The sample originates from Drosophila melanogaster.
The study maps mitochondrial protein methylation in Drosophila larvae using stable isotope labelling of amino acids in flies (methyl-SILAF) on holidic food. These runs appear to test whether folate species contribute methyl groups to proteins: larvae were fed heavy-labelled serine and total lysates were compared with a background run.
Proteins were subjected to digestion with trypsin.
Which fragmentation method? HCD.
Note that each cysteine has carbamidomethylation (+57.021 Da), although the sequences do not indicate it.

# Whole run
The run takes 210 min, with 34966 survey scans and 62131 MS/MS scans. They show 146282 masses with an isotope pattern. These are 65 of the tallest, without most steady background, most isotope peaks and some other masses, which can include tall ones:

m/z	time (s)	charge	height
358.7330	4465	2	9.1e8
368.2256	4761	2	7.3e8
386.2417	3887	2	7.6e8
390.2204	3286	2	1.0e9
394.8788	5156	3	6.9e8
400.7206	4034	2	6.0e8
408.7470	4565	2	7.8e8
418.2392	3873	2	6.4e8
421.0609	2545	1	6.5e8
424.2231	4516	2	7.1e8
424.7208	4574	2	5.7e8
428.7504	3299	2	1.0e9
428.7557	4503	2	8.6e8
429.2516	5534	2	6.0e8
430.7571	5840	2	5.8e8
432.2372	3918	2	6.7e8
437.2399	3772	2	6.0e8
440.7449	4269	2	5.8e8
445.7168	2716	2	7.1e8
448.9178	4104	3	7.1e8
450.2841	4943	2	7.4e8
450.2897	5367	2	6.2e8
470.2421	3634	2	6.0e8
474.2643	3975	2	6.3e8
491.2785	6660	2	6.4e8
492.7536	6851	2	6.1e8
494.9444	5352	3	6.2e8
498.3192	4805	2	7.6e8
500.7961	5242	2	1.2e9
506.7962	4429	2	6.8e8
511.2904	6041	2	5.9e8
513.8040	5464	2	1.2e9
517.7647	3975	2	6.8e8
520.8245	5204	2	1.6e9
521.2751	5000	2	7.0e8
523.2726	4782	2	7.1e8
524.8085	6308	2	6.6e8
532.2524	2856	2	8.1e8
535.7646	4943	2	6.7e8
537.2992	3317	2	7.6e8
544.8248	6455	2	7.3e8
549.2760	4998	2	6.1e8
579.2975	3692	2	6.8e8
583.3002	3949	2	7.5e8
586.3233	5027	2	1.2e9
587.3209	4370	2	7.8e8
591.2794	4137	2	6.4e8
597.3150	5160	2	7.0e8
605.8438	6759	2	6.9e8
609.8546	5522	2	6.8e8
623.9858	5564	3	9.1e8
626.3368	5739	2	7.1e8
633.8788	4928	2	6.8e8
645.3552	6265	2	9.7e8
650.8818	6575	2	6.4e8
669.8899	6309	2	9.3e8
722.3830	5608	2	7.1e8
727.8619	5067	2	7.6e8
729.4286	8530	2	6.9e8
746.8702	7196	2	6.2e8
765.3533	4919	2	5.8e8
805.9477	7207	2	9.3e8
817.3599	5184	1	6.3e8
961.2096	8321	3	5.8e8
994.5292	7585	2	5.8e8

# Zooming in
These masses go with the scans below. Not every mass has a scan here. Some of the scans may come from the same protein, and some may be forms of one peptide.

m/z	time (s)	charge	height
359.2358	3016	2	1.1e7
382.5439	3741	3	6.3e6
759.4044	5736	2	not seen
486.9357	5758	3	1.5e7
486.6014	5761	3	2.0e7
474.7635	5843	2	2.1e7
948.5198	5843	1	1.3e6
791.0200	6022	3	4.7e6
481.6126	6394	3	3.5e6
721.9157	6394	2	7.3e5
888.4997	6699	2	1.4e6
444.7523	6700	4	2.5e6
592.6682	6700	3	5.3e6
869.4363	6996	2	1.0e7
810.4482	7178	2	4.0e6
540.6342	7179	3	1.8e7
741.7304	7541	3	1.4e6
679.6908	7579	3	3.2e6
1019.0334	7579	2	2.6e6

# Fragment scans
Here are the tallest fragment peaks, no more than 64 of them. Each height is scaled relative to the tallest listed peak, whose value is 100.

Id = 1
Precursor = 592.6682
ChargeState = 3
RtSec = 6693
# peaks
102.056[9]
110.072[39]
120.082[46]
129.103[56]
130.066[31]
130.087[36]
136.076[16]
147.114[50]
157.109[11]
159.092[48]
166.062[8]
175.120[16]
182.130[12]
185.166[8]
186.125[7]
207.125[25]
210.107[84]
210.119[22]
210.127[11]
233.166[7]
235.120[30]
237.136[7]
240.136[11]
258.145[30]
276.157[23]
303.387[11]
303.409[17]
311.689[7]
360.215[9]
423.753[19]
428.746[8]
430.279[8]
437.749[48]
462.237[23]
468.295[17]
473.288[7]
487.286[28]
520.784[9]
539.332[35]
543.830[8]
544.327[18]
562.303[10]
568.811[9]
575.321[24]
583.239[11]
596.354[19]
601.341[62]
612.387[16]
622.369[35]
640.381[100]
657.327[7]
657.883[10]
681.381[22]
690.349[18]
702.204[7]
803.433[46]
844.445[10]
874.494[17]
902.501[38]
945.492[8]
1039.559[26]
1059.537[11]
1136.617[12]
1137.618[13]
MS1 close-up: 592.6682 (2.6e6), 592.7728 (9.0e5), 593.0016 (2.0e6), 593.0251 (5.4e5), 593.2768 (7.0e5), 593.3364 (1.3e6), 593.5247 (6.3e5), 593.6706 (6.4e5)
Sequence: RTPLATPHVLDIWEK
Posterior probability: 0.99
Other possibilities: none
Protein: Alanine--glyoxylate aminotransferase 2, mitochondrial (CG11241, Q95TT3)
Peaks accounted for:
y1	147.114
y2	276.157
y3	462.237
y4	575.321
y5	690.349
y6	803.433
y7	902.501
y8	1039.559
y9	1136.617
y9++	568.811
b4	468.295
b5	539.332
b6	640.381
b8	874.494
b8++	437.749
b9++	487.286
b10++	543.830
b11++	601.341
b12++	657.883
y1-H2O	129.103
y1-NH3	130.087
y2-H2O	258.145
b6-H2O	622.369
b6-H2O++	311.689
b7-H2O++	360.215
b8-H2O++	428.746
a6	612.387
int. PH-CO	207.125
int. PH	235.120
int. HV	237.136
int. PHVLD	562.303
imm(E)	102.056
imm(H)	110.072
imm(W)	159.092
y9 13C	1137.618

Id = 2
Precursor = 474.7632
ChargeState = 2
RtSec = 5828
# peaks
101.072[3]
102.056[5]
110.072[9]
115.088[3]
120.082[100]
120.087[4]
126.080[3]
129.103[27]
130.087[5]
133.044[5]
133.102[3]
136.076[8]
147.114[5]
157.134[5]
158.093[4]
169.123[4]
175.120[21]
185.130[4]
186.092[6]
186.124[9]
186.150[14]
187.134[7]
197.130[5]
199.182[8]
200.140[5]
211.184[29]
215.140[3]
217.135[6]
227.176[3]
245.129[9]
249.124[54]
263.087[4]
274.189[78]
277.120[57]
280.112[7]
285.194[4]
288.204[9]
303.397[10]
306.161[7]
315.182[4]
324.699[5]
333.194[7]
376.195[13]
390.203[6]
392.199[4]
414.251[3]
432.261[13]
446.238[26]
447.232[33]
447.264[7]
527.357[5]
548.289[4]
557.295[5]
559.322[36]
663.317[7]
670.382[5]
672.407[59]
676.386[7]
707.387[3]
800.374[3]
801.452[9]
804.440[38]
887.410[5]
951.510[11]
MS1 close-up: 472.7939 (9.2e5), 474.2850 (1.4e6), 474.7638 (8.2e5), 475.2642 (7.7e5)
Sequence: FEIIGDVR
Posterior probability: 0.99
Other possibilities: none
Protein: Alanine--glyoxylate aminotransferase 2, mitochondrial (CG11241, Q95TT3)
Peaks accounted for:
y1	175.120
y2	274.189
y4	446.238
y5	559.322
y6	672.407
y7	801.452
b2	277.120
b3	390.203
y1-NH3	158.093
a2	249.124
int. II-CO	199.182
int. II	227.176
imm(E)	102.056
imm(F)	120.082

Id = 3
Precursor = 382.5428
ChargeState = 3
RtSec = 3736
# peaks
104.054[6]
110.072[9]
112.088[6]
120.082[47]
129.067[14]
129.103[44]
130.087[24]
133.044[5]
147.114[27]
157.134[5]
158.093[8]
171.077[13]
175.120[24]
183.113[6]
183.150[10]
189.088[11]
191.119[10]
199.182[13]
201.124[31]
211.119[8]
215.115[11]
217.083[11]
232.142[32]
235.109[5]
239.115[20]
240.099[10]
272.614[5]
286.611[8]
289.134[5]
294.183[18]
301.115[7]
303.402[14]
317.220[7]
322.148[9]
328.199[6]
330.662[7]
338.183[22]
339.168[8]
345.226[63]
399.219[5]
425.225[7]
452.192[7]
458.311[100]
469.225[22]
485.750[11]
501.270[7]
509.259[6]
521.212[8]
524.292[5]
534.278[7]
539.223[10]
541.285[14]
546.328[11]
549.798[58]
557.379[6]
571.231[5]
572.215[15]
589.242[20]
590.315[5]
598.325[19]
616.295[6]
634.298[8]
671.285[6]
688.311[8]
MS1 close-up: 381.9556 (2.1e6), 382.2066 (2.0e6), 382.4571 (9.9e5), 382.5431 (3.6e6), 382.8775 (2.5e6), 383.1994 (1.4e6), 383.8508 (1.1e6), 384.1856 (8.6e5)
Sequence: CKDQGVLLGR
Posterior probability: 0.98
Other possibilities: none
Protein: Alanine--glyoxylate aminotransferase 2, mitochondrial (CG11241, Q95TT3)
Peaks accounted for:
y1	175.120
y2	232.142
y3	345.226
y4	458.311
y5	557.379
b2	289.134
b5	589.242
b6	688.311
y1-NH3	158.093
y2-NH3	215.115
y3-NH3	328.199
b5-H2O	571.231
b5-NH3	572.215
b5-NH3++	286.611
b6-NH3	671.285
a1	133.044
int. DQG	301.115
imm(R-NH3)	112.088

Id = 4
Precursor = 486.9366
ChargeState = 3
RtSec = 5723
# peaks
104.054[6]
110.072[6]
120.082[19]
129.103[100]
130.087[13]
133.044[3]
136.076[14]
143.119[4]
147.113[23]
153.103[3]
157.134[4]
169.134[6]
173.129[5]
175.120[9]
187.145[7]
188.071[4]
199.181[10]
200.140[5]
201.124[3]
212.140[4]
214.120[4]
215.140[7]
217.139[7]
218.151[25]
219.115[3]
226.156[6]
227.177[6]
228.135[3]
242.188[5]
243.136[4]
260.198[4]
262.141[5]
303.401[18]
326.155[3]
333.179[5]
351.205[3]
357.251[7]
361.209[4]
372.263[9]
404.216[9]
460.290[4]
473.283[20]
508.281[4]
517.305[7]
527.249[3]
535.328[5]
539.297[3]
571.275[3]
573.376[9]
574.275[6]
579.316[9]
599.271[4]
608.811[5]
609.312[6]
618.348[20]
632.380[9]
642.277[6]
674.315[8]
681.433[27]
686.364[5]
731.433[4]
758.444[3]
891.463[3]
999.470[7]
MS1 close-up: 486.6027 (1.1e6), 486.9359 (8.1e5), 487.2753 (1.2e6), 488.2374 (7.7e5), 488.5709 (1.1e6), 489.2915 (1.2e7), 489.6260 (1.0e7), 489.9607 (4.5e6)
Sequence: IKPPMCITLADAK via the M+1 peak
Posterior probability: 0.99
Other possibilities: none
Protein: Alanine--glyoxylate aminotransferase 2, mitochondrial (CG11241, Q95TT3)
Peaks accounted for:
y1	147.113
y2	218.151
y3	333.179
y4	404.216
y5	517.305
y6	618.348
y7	731.433
y8	891.463
y11++	608.811
b2	242.188
y1-H2O	129.103
y1-NH3	130.087
y2-H2O	200.140
y2-NH3	201.124
int. PPM	326.155
int. PPMCI	599.271
imm(M)	104.054
imm(C(cam))	133.044
y11++ 13C	609.312

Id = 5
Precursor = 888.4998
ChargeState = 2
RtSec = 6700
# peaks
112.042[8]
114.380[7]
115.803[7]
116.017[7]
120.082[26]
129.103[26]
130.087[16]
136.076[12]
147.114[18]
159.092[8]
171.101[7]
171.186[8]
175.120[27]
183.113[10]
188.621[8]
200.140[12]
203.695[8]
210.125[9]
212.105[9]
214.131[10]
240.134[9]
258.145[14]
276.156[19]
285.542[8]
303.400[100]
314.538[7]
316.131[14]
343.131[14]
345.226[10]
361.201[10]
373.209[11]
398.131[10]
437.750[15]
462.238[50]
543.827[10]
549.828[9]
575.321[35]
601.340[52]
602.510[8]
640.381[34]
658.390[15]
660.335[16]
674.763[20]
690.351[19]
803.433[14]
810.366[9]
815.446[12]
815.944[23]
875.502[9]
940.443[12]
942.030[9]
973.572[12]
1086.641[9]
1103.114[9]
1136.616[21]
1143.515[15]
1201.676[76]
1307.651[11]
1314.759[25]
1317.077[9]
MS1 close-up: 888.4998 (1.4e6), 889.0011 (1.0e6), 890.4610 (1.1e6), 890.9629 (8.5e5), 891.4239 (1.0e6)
Same neutral mass as scan 1, in a different charge state and at about the same time. Shared peaks include scan 1's b11++, y1, y2, y3, y4, y5, y6 and y9.
Sequence: RTPLATPHVLDIWEK
Posterior probability: 0.99
Other possibilities: none
Protein: Alanine--glyoxylate aminotransferase 2, mitochondrial (CG11241, Q95TT3)
Peaks accounted for:
y1	147.114
y2	276.156
y3	462.238
y4	575.321
y5	690.351
y6	803.433
y9	1136.616
b6	640.381
b8++	437.750
b10	1086.641
b10++	543.827
b11	1201.676
b11++	601.340
b12	1314.759
b14++	815.446
y1-H2O	129.103
y1-NH3	130.087
y2-H2O	258.145
int. WE	316.131
imm(W)	159.092
b14++ 13C	815.944

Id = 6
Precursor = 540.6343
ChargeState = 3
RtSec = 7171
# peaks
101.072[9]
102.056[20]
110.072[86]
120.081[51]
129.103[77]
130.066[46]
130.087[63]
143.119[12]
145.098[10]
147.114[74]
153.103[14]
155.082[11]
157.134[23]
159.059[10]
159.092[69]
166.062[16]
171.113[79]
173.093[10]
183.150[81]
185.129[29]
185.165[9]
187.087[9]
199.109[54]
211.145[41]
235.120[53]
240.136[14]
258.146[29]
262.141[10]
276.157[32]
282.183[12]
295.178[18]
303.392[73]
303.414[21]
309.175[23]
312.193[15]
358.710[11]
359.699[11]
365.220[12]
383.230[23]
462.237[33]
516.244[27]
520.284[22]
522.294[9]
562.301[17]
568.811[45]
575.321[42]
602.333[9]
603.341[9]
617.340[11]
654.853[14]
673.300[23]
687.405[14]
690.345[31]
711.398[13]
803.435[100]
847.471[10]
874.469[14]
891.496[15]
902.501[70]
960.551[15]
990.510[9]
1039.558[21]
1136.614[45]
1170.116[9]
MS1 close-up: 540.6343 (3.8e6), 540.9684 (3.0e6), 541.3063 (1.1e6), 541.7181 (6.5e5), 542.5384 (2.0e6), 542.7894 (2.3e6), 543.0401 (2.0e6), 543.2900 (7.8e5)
Relative to scan 1, this peptide measures about 156.10 Da lighter. The peaks in common include scan 1's y3, y4, y5, y6, y7, y8, y9 and y9++. Moved by the same mass, divided by the ion's charge: scan 1's b4 to 312.193 (b3 here), b5 to 383.230 (b4 here), b8++ to 359.699 (b7++ here).
Sequence: TPLATPHVLDIWEK
Posterior probability: 0.99
Other possibilities: none
Protein: Alanine--glyoxylate aminotransferase 2, mitochondrial (CG11241, Q95TT3)
Peaks accounted for:
y1	147.114
y2	276.157
y3	462.237
y4	575.321
y5	690.345
y6	803.435
y7	902.501
y8	1039.558
y8++	520.284
y9	1136.614
y9++	568.811
y11++	654.853
y12++	711.398
b2	199.109
b3	312.193
b4	383.230
b7++	359.699
y1-H2O	129.103
y1-NH3	130.087
y2-H2O	258.146
b4-H2O	365.220
a2	171.113
int. AT-CO	145.098
int. AT-H2O	155.082
int. LA-CO	157.134
int. AT	173.093
int. PL-CO	183.150
int. LA	185.129
int. PL	211.145
int. PH	235.120
int. PLA	282.183
int. PHVLD	562.301
int. PLATPH	617.340
imm(E)	102.056
imm(H)	110.072
imm(W)	159.092

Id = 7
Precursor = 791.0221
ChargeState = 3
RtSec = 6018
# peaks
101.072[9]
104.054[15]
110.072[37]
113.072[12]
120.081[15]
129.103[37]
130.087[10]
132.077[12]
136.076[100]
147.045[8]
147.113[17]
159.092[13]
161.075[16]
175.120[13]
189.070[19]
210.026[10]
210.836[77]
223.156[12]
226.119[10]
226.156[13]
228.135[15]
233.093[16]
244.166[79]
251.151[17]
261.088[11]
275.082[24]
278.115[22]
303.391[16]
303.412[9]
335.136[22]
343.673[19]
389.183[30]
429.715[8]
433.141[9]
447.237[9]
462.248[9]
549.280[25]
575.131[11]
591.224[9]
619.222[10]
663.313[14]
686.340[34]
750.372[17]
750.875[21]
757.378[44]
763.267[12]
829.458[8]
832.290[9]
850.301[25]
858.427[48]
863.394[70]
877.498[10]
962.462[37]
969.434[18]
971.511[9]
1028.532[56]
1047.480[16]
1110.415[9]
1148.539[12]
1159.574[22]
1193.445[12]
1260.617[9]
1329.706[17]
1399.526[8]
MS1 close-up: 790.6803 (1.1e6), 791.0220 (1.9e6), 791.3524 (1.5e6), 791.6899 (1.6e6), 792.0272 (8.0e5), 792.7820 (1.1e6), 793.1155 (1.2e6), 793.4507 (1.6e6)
Sequence: NCYHGMSPYTMGLTAHSTWR via the M+1 peak
Posterior probability: 0.90
Other possibilities: none
Protein: Alanine--glyoxylate aminotransferase 2, mitochondrial (CG11241, Q95TT3)
Peaks accounted for:
y1	175.120
y3	462.248
y4	549.280
y5	686.340
y5++	343.673
y6	757.378
y7	858.427
y7++	429.715
y8	971.511
y9	1028.532
y10	1159.574
y11	1260.617
b2	275.082
b6	763.267
b7	850.301
b9	1110.415
b12	1399.526
b7-H2O	832.290
b10-H2O	1193.445
int. GM-CO	161.075
int. GM	189.070
imm(M)	104.054
imm(H)	110.072
imm(Y)	136.076
imm(W)	159.092

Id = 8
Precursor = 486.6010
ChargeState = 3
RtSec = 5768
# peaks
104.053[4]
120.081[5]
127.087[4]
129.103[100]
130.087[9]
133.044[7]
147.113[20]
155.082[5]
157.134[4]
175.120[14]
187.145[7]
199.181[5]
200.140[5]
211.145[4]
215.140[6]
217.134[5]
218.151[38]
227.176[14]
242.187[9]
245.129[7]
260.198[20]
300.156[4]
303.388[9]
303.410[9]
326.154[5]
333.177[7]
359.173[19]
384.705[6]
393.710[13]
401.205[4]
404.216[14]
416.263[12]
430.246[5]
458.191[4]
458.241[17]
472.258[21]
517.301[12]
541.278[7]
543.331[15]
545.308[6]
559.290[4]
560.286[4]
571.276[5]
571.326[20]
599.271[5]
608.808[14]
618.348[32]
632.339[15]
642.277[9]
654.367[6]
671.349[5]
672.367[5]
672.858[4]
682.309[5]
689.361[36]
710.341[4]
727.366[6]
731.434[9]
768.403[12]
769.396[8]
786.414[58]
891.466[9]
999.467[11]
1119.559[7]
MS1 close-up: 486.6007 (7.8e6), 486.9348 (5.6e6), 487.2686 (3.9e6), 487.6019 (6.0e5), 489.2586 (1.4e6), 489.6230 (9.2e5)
Sequence: IKPPMCITLADAK
Posterior probability: 0.99
Other possibilities: none
Protein: Alanine--glyoxylate aminotransferase 2, mitochondrial (CG11241, Q95TT3)
Peaks accounted for:
y1	147.113
y2	218.151
y3	333.177
y4	404.216
y5	517.301
y6	618.348
y7	731.434
y8	891.466
y10	1119.559
y10++	560.286
y11++	608.808
y12++	672.858
b2	242.187
b6	727.366
y1-H2O	129.103
y1-NH3	130.087
y2-H2O	200.140
b6-NH3	710.341
int. LAD	300.156
int. PPM	326.154
int. TLAD	401.205
int. PPMCI	599.271
imm(M)	104.053
imm(C(cam))	133.044

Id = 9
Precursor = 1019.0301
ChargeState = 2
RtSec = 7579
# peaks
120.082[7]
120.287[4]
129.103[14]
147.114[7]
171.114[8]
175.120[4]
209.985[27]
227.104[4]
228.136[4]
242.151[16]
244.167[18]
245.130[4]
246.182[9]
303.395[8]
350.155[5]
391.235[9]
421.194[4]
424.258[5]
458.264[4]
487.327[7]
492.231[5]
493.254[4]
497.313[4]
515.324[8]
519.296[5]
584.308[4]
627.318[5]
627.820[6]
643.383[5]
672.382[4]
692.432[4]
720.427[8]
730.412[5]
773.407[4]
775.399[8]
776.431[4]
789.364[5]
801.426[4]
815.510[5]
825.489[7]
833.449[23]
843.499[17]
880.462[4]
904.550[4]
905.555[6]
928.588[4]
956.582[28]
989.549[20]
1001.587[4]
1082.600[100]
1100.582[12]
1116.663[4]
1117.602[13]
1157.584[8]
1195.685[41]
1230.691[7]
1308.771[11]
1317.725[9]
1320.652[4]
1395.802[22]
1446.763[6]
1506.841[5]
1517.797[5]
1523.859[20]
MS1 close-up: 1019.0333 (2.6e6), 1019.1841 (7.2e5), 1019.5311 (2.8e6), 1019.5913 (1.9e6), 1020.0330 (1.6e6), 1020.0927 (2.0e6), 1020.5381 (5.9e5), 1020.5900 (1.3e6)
Sequence: VAAMFAESIQGVGGTVQFPK
Posterior probability: 0.99
Other possibilities: none
Protein: Alanine--glyoxylate aminotransferase 2, mitochondrial (CG11241, Q95TT3)
Peaks accounted for:
y1	147.114
y2	244.167
y3	391.235
y4	519.296
y7	776.431
y8	833.449
y10	989.549
y11	1117.602
y12	1230.691
y13	1317.725
y14	1446.763
y15	1517.797
b2	171.114
b3	242.151
y1-H2O	129.103
y11-NH3	1100.582
b8-H2O	789.364
int. AMF	350.155
int. AAMF	421.194
imm(F)	120.082

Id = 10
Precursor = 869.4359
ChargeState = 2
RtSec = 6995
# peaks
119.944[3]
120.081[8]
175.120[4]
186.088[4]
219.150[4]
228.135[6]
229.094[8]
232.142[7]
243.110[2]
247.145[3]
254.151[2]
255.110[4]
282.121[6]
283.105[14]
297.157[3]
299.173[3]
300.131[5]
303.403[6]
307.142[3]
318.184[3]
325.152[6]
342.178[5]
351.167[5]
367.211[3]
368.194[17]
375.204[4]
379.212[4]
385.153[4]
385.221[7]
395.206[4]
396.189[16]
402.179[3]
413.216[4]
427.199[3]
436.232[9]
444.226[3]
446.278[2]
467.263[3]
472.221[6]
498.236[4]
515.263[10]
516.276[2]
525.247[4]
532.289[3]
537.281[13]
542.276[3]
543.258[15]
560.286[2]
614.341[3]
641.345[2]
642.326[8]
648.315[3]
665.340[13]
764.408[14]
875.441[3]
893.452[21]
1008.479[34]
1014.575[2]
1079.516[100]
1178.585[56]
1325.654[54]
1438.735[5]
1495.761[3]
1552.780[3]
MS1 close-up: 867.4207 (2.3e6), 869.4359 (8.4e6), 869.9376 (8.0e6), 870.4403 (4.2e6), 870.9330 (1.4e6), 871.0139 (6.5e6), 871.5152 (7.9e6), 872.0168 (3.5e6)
Sequence: ANGGLFVADEVQTGFGR
Posterior probability: 0.95
Other possibilities: none
Protein: Alanine--glyoxylate aminotransferase 2, mitochondrial (CG11241, Q95TT3)
Peaks accounted for:
y1	175.120
y2	232.142
y3	379.212
y4	436.232
y5	537.281
y6	665.340
y7	764.408
y8	893.452
y9	1008.479
y10	1079.516
y11	1178.585
y12	1325.654
y13	1438.735
y14	1495.761
y15	1552.780
b2	186.088
b3	243.110
b4	300.131
b5	413.216
b6	560.286
y6-NH3	648.315
y8-H2O	875.441
b4-H2O	282.121
b4-NH3	283.105
b5-H2O	395.206
b5-NH3	396.189
b6-H2O	542.276
b6-NH3	543.258
b7-H2O	641.345
b7-NH3	642.326
a5	385.221
a6	532.289
int. FV-CO	219.150
int. VQ	228.135
int. NGG	229.094
int. FV	247.145
int. GLF	318.184
int. NGGL	342.178
int. GGLF	375.204
imm(F)	120.081

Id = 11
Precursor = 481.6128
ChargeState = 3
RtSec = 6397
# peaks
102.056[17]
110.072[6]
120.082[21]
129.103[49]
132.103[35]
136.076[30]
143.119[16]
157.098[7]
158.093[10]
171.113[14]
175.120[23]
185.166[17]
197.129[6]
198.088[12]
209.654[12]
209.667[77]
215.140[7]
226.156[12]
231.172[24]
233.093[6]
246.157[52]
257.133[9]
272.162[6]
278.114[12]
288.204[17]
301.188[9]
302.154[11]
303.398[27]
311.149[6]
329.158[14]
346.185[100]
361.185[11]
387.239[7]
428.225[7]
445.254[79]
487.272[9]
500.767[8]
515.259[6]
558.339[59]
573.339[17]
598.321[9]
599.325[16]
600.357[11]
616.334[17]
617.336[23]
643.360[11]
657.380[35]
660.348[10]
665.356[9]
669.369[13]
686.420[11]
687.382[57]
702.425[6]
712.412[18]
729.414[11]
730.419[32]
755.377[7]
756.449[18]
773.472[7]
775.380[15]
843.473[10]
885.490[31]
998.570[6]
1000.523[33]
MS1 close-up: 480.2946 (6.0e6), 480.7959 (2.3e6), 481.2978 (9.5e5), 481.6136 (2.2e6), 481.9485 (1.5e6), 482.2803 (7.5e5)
Sequence: GKGLMIGVELVGNR
Posterior probability: 0.98
Other possibilities: none
Protein: Alanine--glyoxylate aminotransferase 2, mitochondrial (CG11241, Q95TT3)
Peaks accounted for:
y1	175.120
y3	346.185
y4	445.254
y5	558.339
y6	687.382
y8	843.473
b5	487.272
b6	600.357
b7	657.380
b8	756.449
b9	885.490
b10	998.570
y1-NH3	158.093
y3-NH3	329.158
y4-NH3	428.225
y6-H2O	669.369
int. GLM	302.154
imm(E)	102.056
Likely interfering peptide: IGTGLPKDWLDAR (3+, m/z 481.27): b2 171.113, y2 246.157, b3 272.162, y3 361.185, y5 660.348, y6 775.380, y8 1000.523

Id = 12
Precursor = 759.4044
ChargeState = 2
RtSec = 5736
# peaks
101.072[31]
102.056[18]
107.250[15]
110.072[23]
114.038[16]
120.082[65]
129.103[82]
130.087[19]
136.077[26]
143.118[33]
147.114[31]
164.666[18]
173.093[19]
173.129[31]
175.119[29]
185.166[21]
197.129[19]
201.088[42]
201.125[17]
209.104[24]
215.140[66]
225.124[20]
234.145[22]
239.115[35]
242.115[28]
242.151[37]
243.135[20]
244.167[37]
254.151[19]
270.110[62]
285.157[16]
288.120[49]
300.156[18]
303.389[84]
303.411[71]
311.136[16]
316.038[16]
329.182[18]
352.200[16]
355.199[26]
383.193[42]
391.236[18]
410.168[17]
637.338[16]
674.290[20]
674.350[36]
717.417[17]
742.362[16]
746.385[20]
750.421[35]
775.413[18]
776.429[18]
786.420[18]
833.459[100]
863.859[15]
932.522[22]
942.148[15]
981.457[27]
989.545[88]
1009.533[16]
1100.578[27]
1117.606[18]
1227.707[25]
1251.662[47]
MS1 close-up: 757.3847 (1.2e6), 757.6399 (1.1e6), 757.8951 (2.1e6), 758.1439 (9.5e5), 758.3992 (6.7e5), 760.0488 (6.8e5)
Against scan 9, the neutral mass is about 519.25 Da lighter. The peaks in common include scan 9's y1, y2, y3, y7, y8, y10 and y11.
Sequence: AESIQGVGGTVQFPK
Posterior probability: 0.99
Other possibilities: none
Protein: Alanine--glyoxylate aminotransferase 2, mitochondrial (CG11241, Q95TT3)
Peaks accounted for:
y1	147.114
y2	244.167
y3	391.236
y7	776.429
y8	833.459
y9	932.522
y10	989.545
y11	1117.606
b2	201.088
b3	288.120
y1-H2O	129.103
y1-NH3	130.087
y11-NH3	1100.578
b3-H2O	270.110
b4-H2O	383.193
a2	173.093
int. QGV	285.157
int. SIQ	329.182
imm(Q)	101.072
imm(E)	102.056
imm(F)	120.082

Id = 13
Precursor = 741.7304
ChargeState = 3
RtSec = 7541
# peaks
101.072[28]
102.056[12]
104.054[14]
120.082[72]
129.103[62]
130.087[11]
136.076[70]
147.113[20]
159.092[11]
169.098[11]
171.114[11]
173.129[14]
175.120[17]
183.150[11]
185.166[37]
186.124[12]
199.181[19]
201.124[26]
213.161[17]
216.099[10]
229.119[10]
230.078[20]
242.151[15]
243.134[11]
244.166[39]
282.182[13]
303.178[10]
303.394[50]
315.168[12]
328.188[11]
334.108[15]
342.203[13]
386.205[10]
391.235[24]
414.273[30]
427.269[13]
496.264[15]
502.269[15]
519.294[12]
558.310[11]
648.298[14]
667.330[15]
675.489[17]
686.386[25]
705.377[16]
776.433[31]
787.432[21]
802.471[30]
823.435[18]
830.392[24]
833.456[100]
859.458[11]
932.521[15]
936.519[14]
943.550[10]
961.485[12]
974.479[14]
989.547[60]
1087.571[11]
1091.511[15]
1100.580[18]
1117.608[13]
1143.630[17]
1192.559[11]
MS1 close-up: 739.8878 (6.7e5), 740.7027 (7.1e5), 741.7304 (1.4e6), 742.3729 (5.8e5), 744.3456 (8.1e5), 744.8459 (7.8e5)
Sequence: GKVAAMFAESIQGVGGTVQFPK via the M+1 peak
Posterior probability: 0.99
Other possibilities: none
Protein: Alanine--glyoxylate aminotransferase 2, mitochondrial (CG11241, Q95TT3)
Peaks accounted for:
y1	147.113
y2	244.166
y3	391.235
y4	519.294
y7	776.433
y8	833.456
y9	932.521
y10	989.547
y11	1117.608
b2	186.124
b5	427.269
b6	558.310
b7	705.377
y1-H2O	129.103
y1-NH3	130.087
y4-NH3	502.269
y11-NH3	1100.580
b2-NH3	169.098
b10-H2O	974.479
b11-H2O	1087.571
int. GGT	216.099
int. VAA	242.151
int. VGGT	315.168
int. SIQG	386.205
imm(Q)	101.072
imm(E)	102.056
imm(M)	104.054
imm(F)	120.082

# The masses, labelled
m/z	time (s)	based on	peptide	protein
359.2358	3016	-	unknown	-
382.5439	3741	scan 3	CKDQGVLLGR	Alanine--glyoxylate aminotransferase 2, mitochondrial (Q95TT3)
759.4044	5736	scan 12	AESIQGVGGTVQFPK	Alanine--glyoxylate aminotransferase 2, mitochondrial (Q95TT3)
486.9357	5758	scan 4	IKPPMCITLADAK via the M+1 peak	Alanine--glyoxylate aminotransferase 2, mitochondrial (Q95TT3)
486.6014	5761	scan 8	IKPPMCITLADAK	Alanine--glyoxylate aminotransferase 2, mitochondrial (Q95TT3)
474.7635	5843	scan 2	FEIIGDVR	Alanine--glyoxylate aminotransferase 2, mitochondrial (Q95TT3)
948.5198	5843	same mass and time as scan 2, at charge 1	FEIIGDVR	Alanine--glyoxylate aminotransferase 2, mitochondrial (Q95TT3)
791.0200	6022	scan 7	NCYHGMSPYTMGLTAHSTWR via the M+1 peak	Alanine--glyoxylate aminotransferase 2, mitochondrial (Q95TT3)
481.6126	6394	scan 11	GKGLMIGVELVGNR	Alanine--glyoxylate aminotransferase 2, mitochondrial (Q95TT3)
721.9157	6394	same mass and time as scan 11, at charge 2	GKGLMIGVELVGNR	Alanine--glyoxylate aminotransferase 2, mitochondrial (Q95TT3)
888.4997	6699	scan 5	RTPLATPHVLDIWEK	Alanine--glyoxylate aminotransferase 2, mitochondrial (Q95TT3)
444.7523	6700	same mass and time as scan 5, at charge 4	RTPLATPHVLDIWEK	Alanine--glyoxylate aminotransferase 2, mitochondrial (Q95TT3)
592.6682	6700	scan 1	RTPLATPHVLDIWEK	Alanine--glyoxylate aminotransferase 2, mitochondrial (Q95TT3)
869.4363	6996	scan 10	ANGGLFVADEVQTGFGR	Alanine--glyoxylate aminotransferase 2, mitochondrial (Q95TT3)
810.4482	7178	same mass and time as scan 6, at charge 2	TPLATPHVLDIWEK	Alanine--glyoxylate aminotransferase 2, mitochondrial (Q95TT3)
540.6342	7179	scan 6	TPLATPHVLDIWEK	Alanine--glyoxylate aminotransferase 2, mitochondrial (Q95TT3)
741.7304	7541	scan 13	GKVAAMFAESIQGVGGTVQFPK via the M+1 peak	Alanine--glyoxylate aminotransferase 2, mitochondrial (Q95TT3)
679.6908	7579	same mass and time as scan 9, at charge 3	VAAMFAESIQGVGGTVQFPK	Alanine--glyoxylate aminotransferase 2, mitochondrial (Q95TT3)
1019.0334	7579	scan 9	VAAMFAESIQGVGGTVQFPK	Alanine--glyoxylate aminotransferase 2, mitochondrial (Q95TT3)

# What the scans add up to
- Scans 1, 2, 3, 4, 5, 6, 7, 8, 9, 10, 11, 12 and 13: 11 peptides of Alanine--glyoxylate aminotransferase 2, mitochondrial (CG11241, Q95TT3). These scans cover residues 190-209, 275-296, 308-324, 420-441, 444-468 and 478-490 of its 508 residues.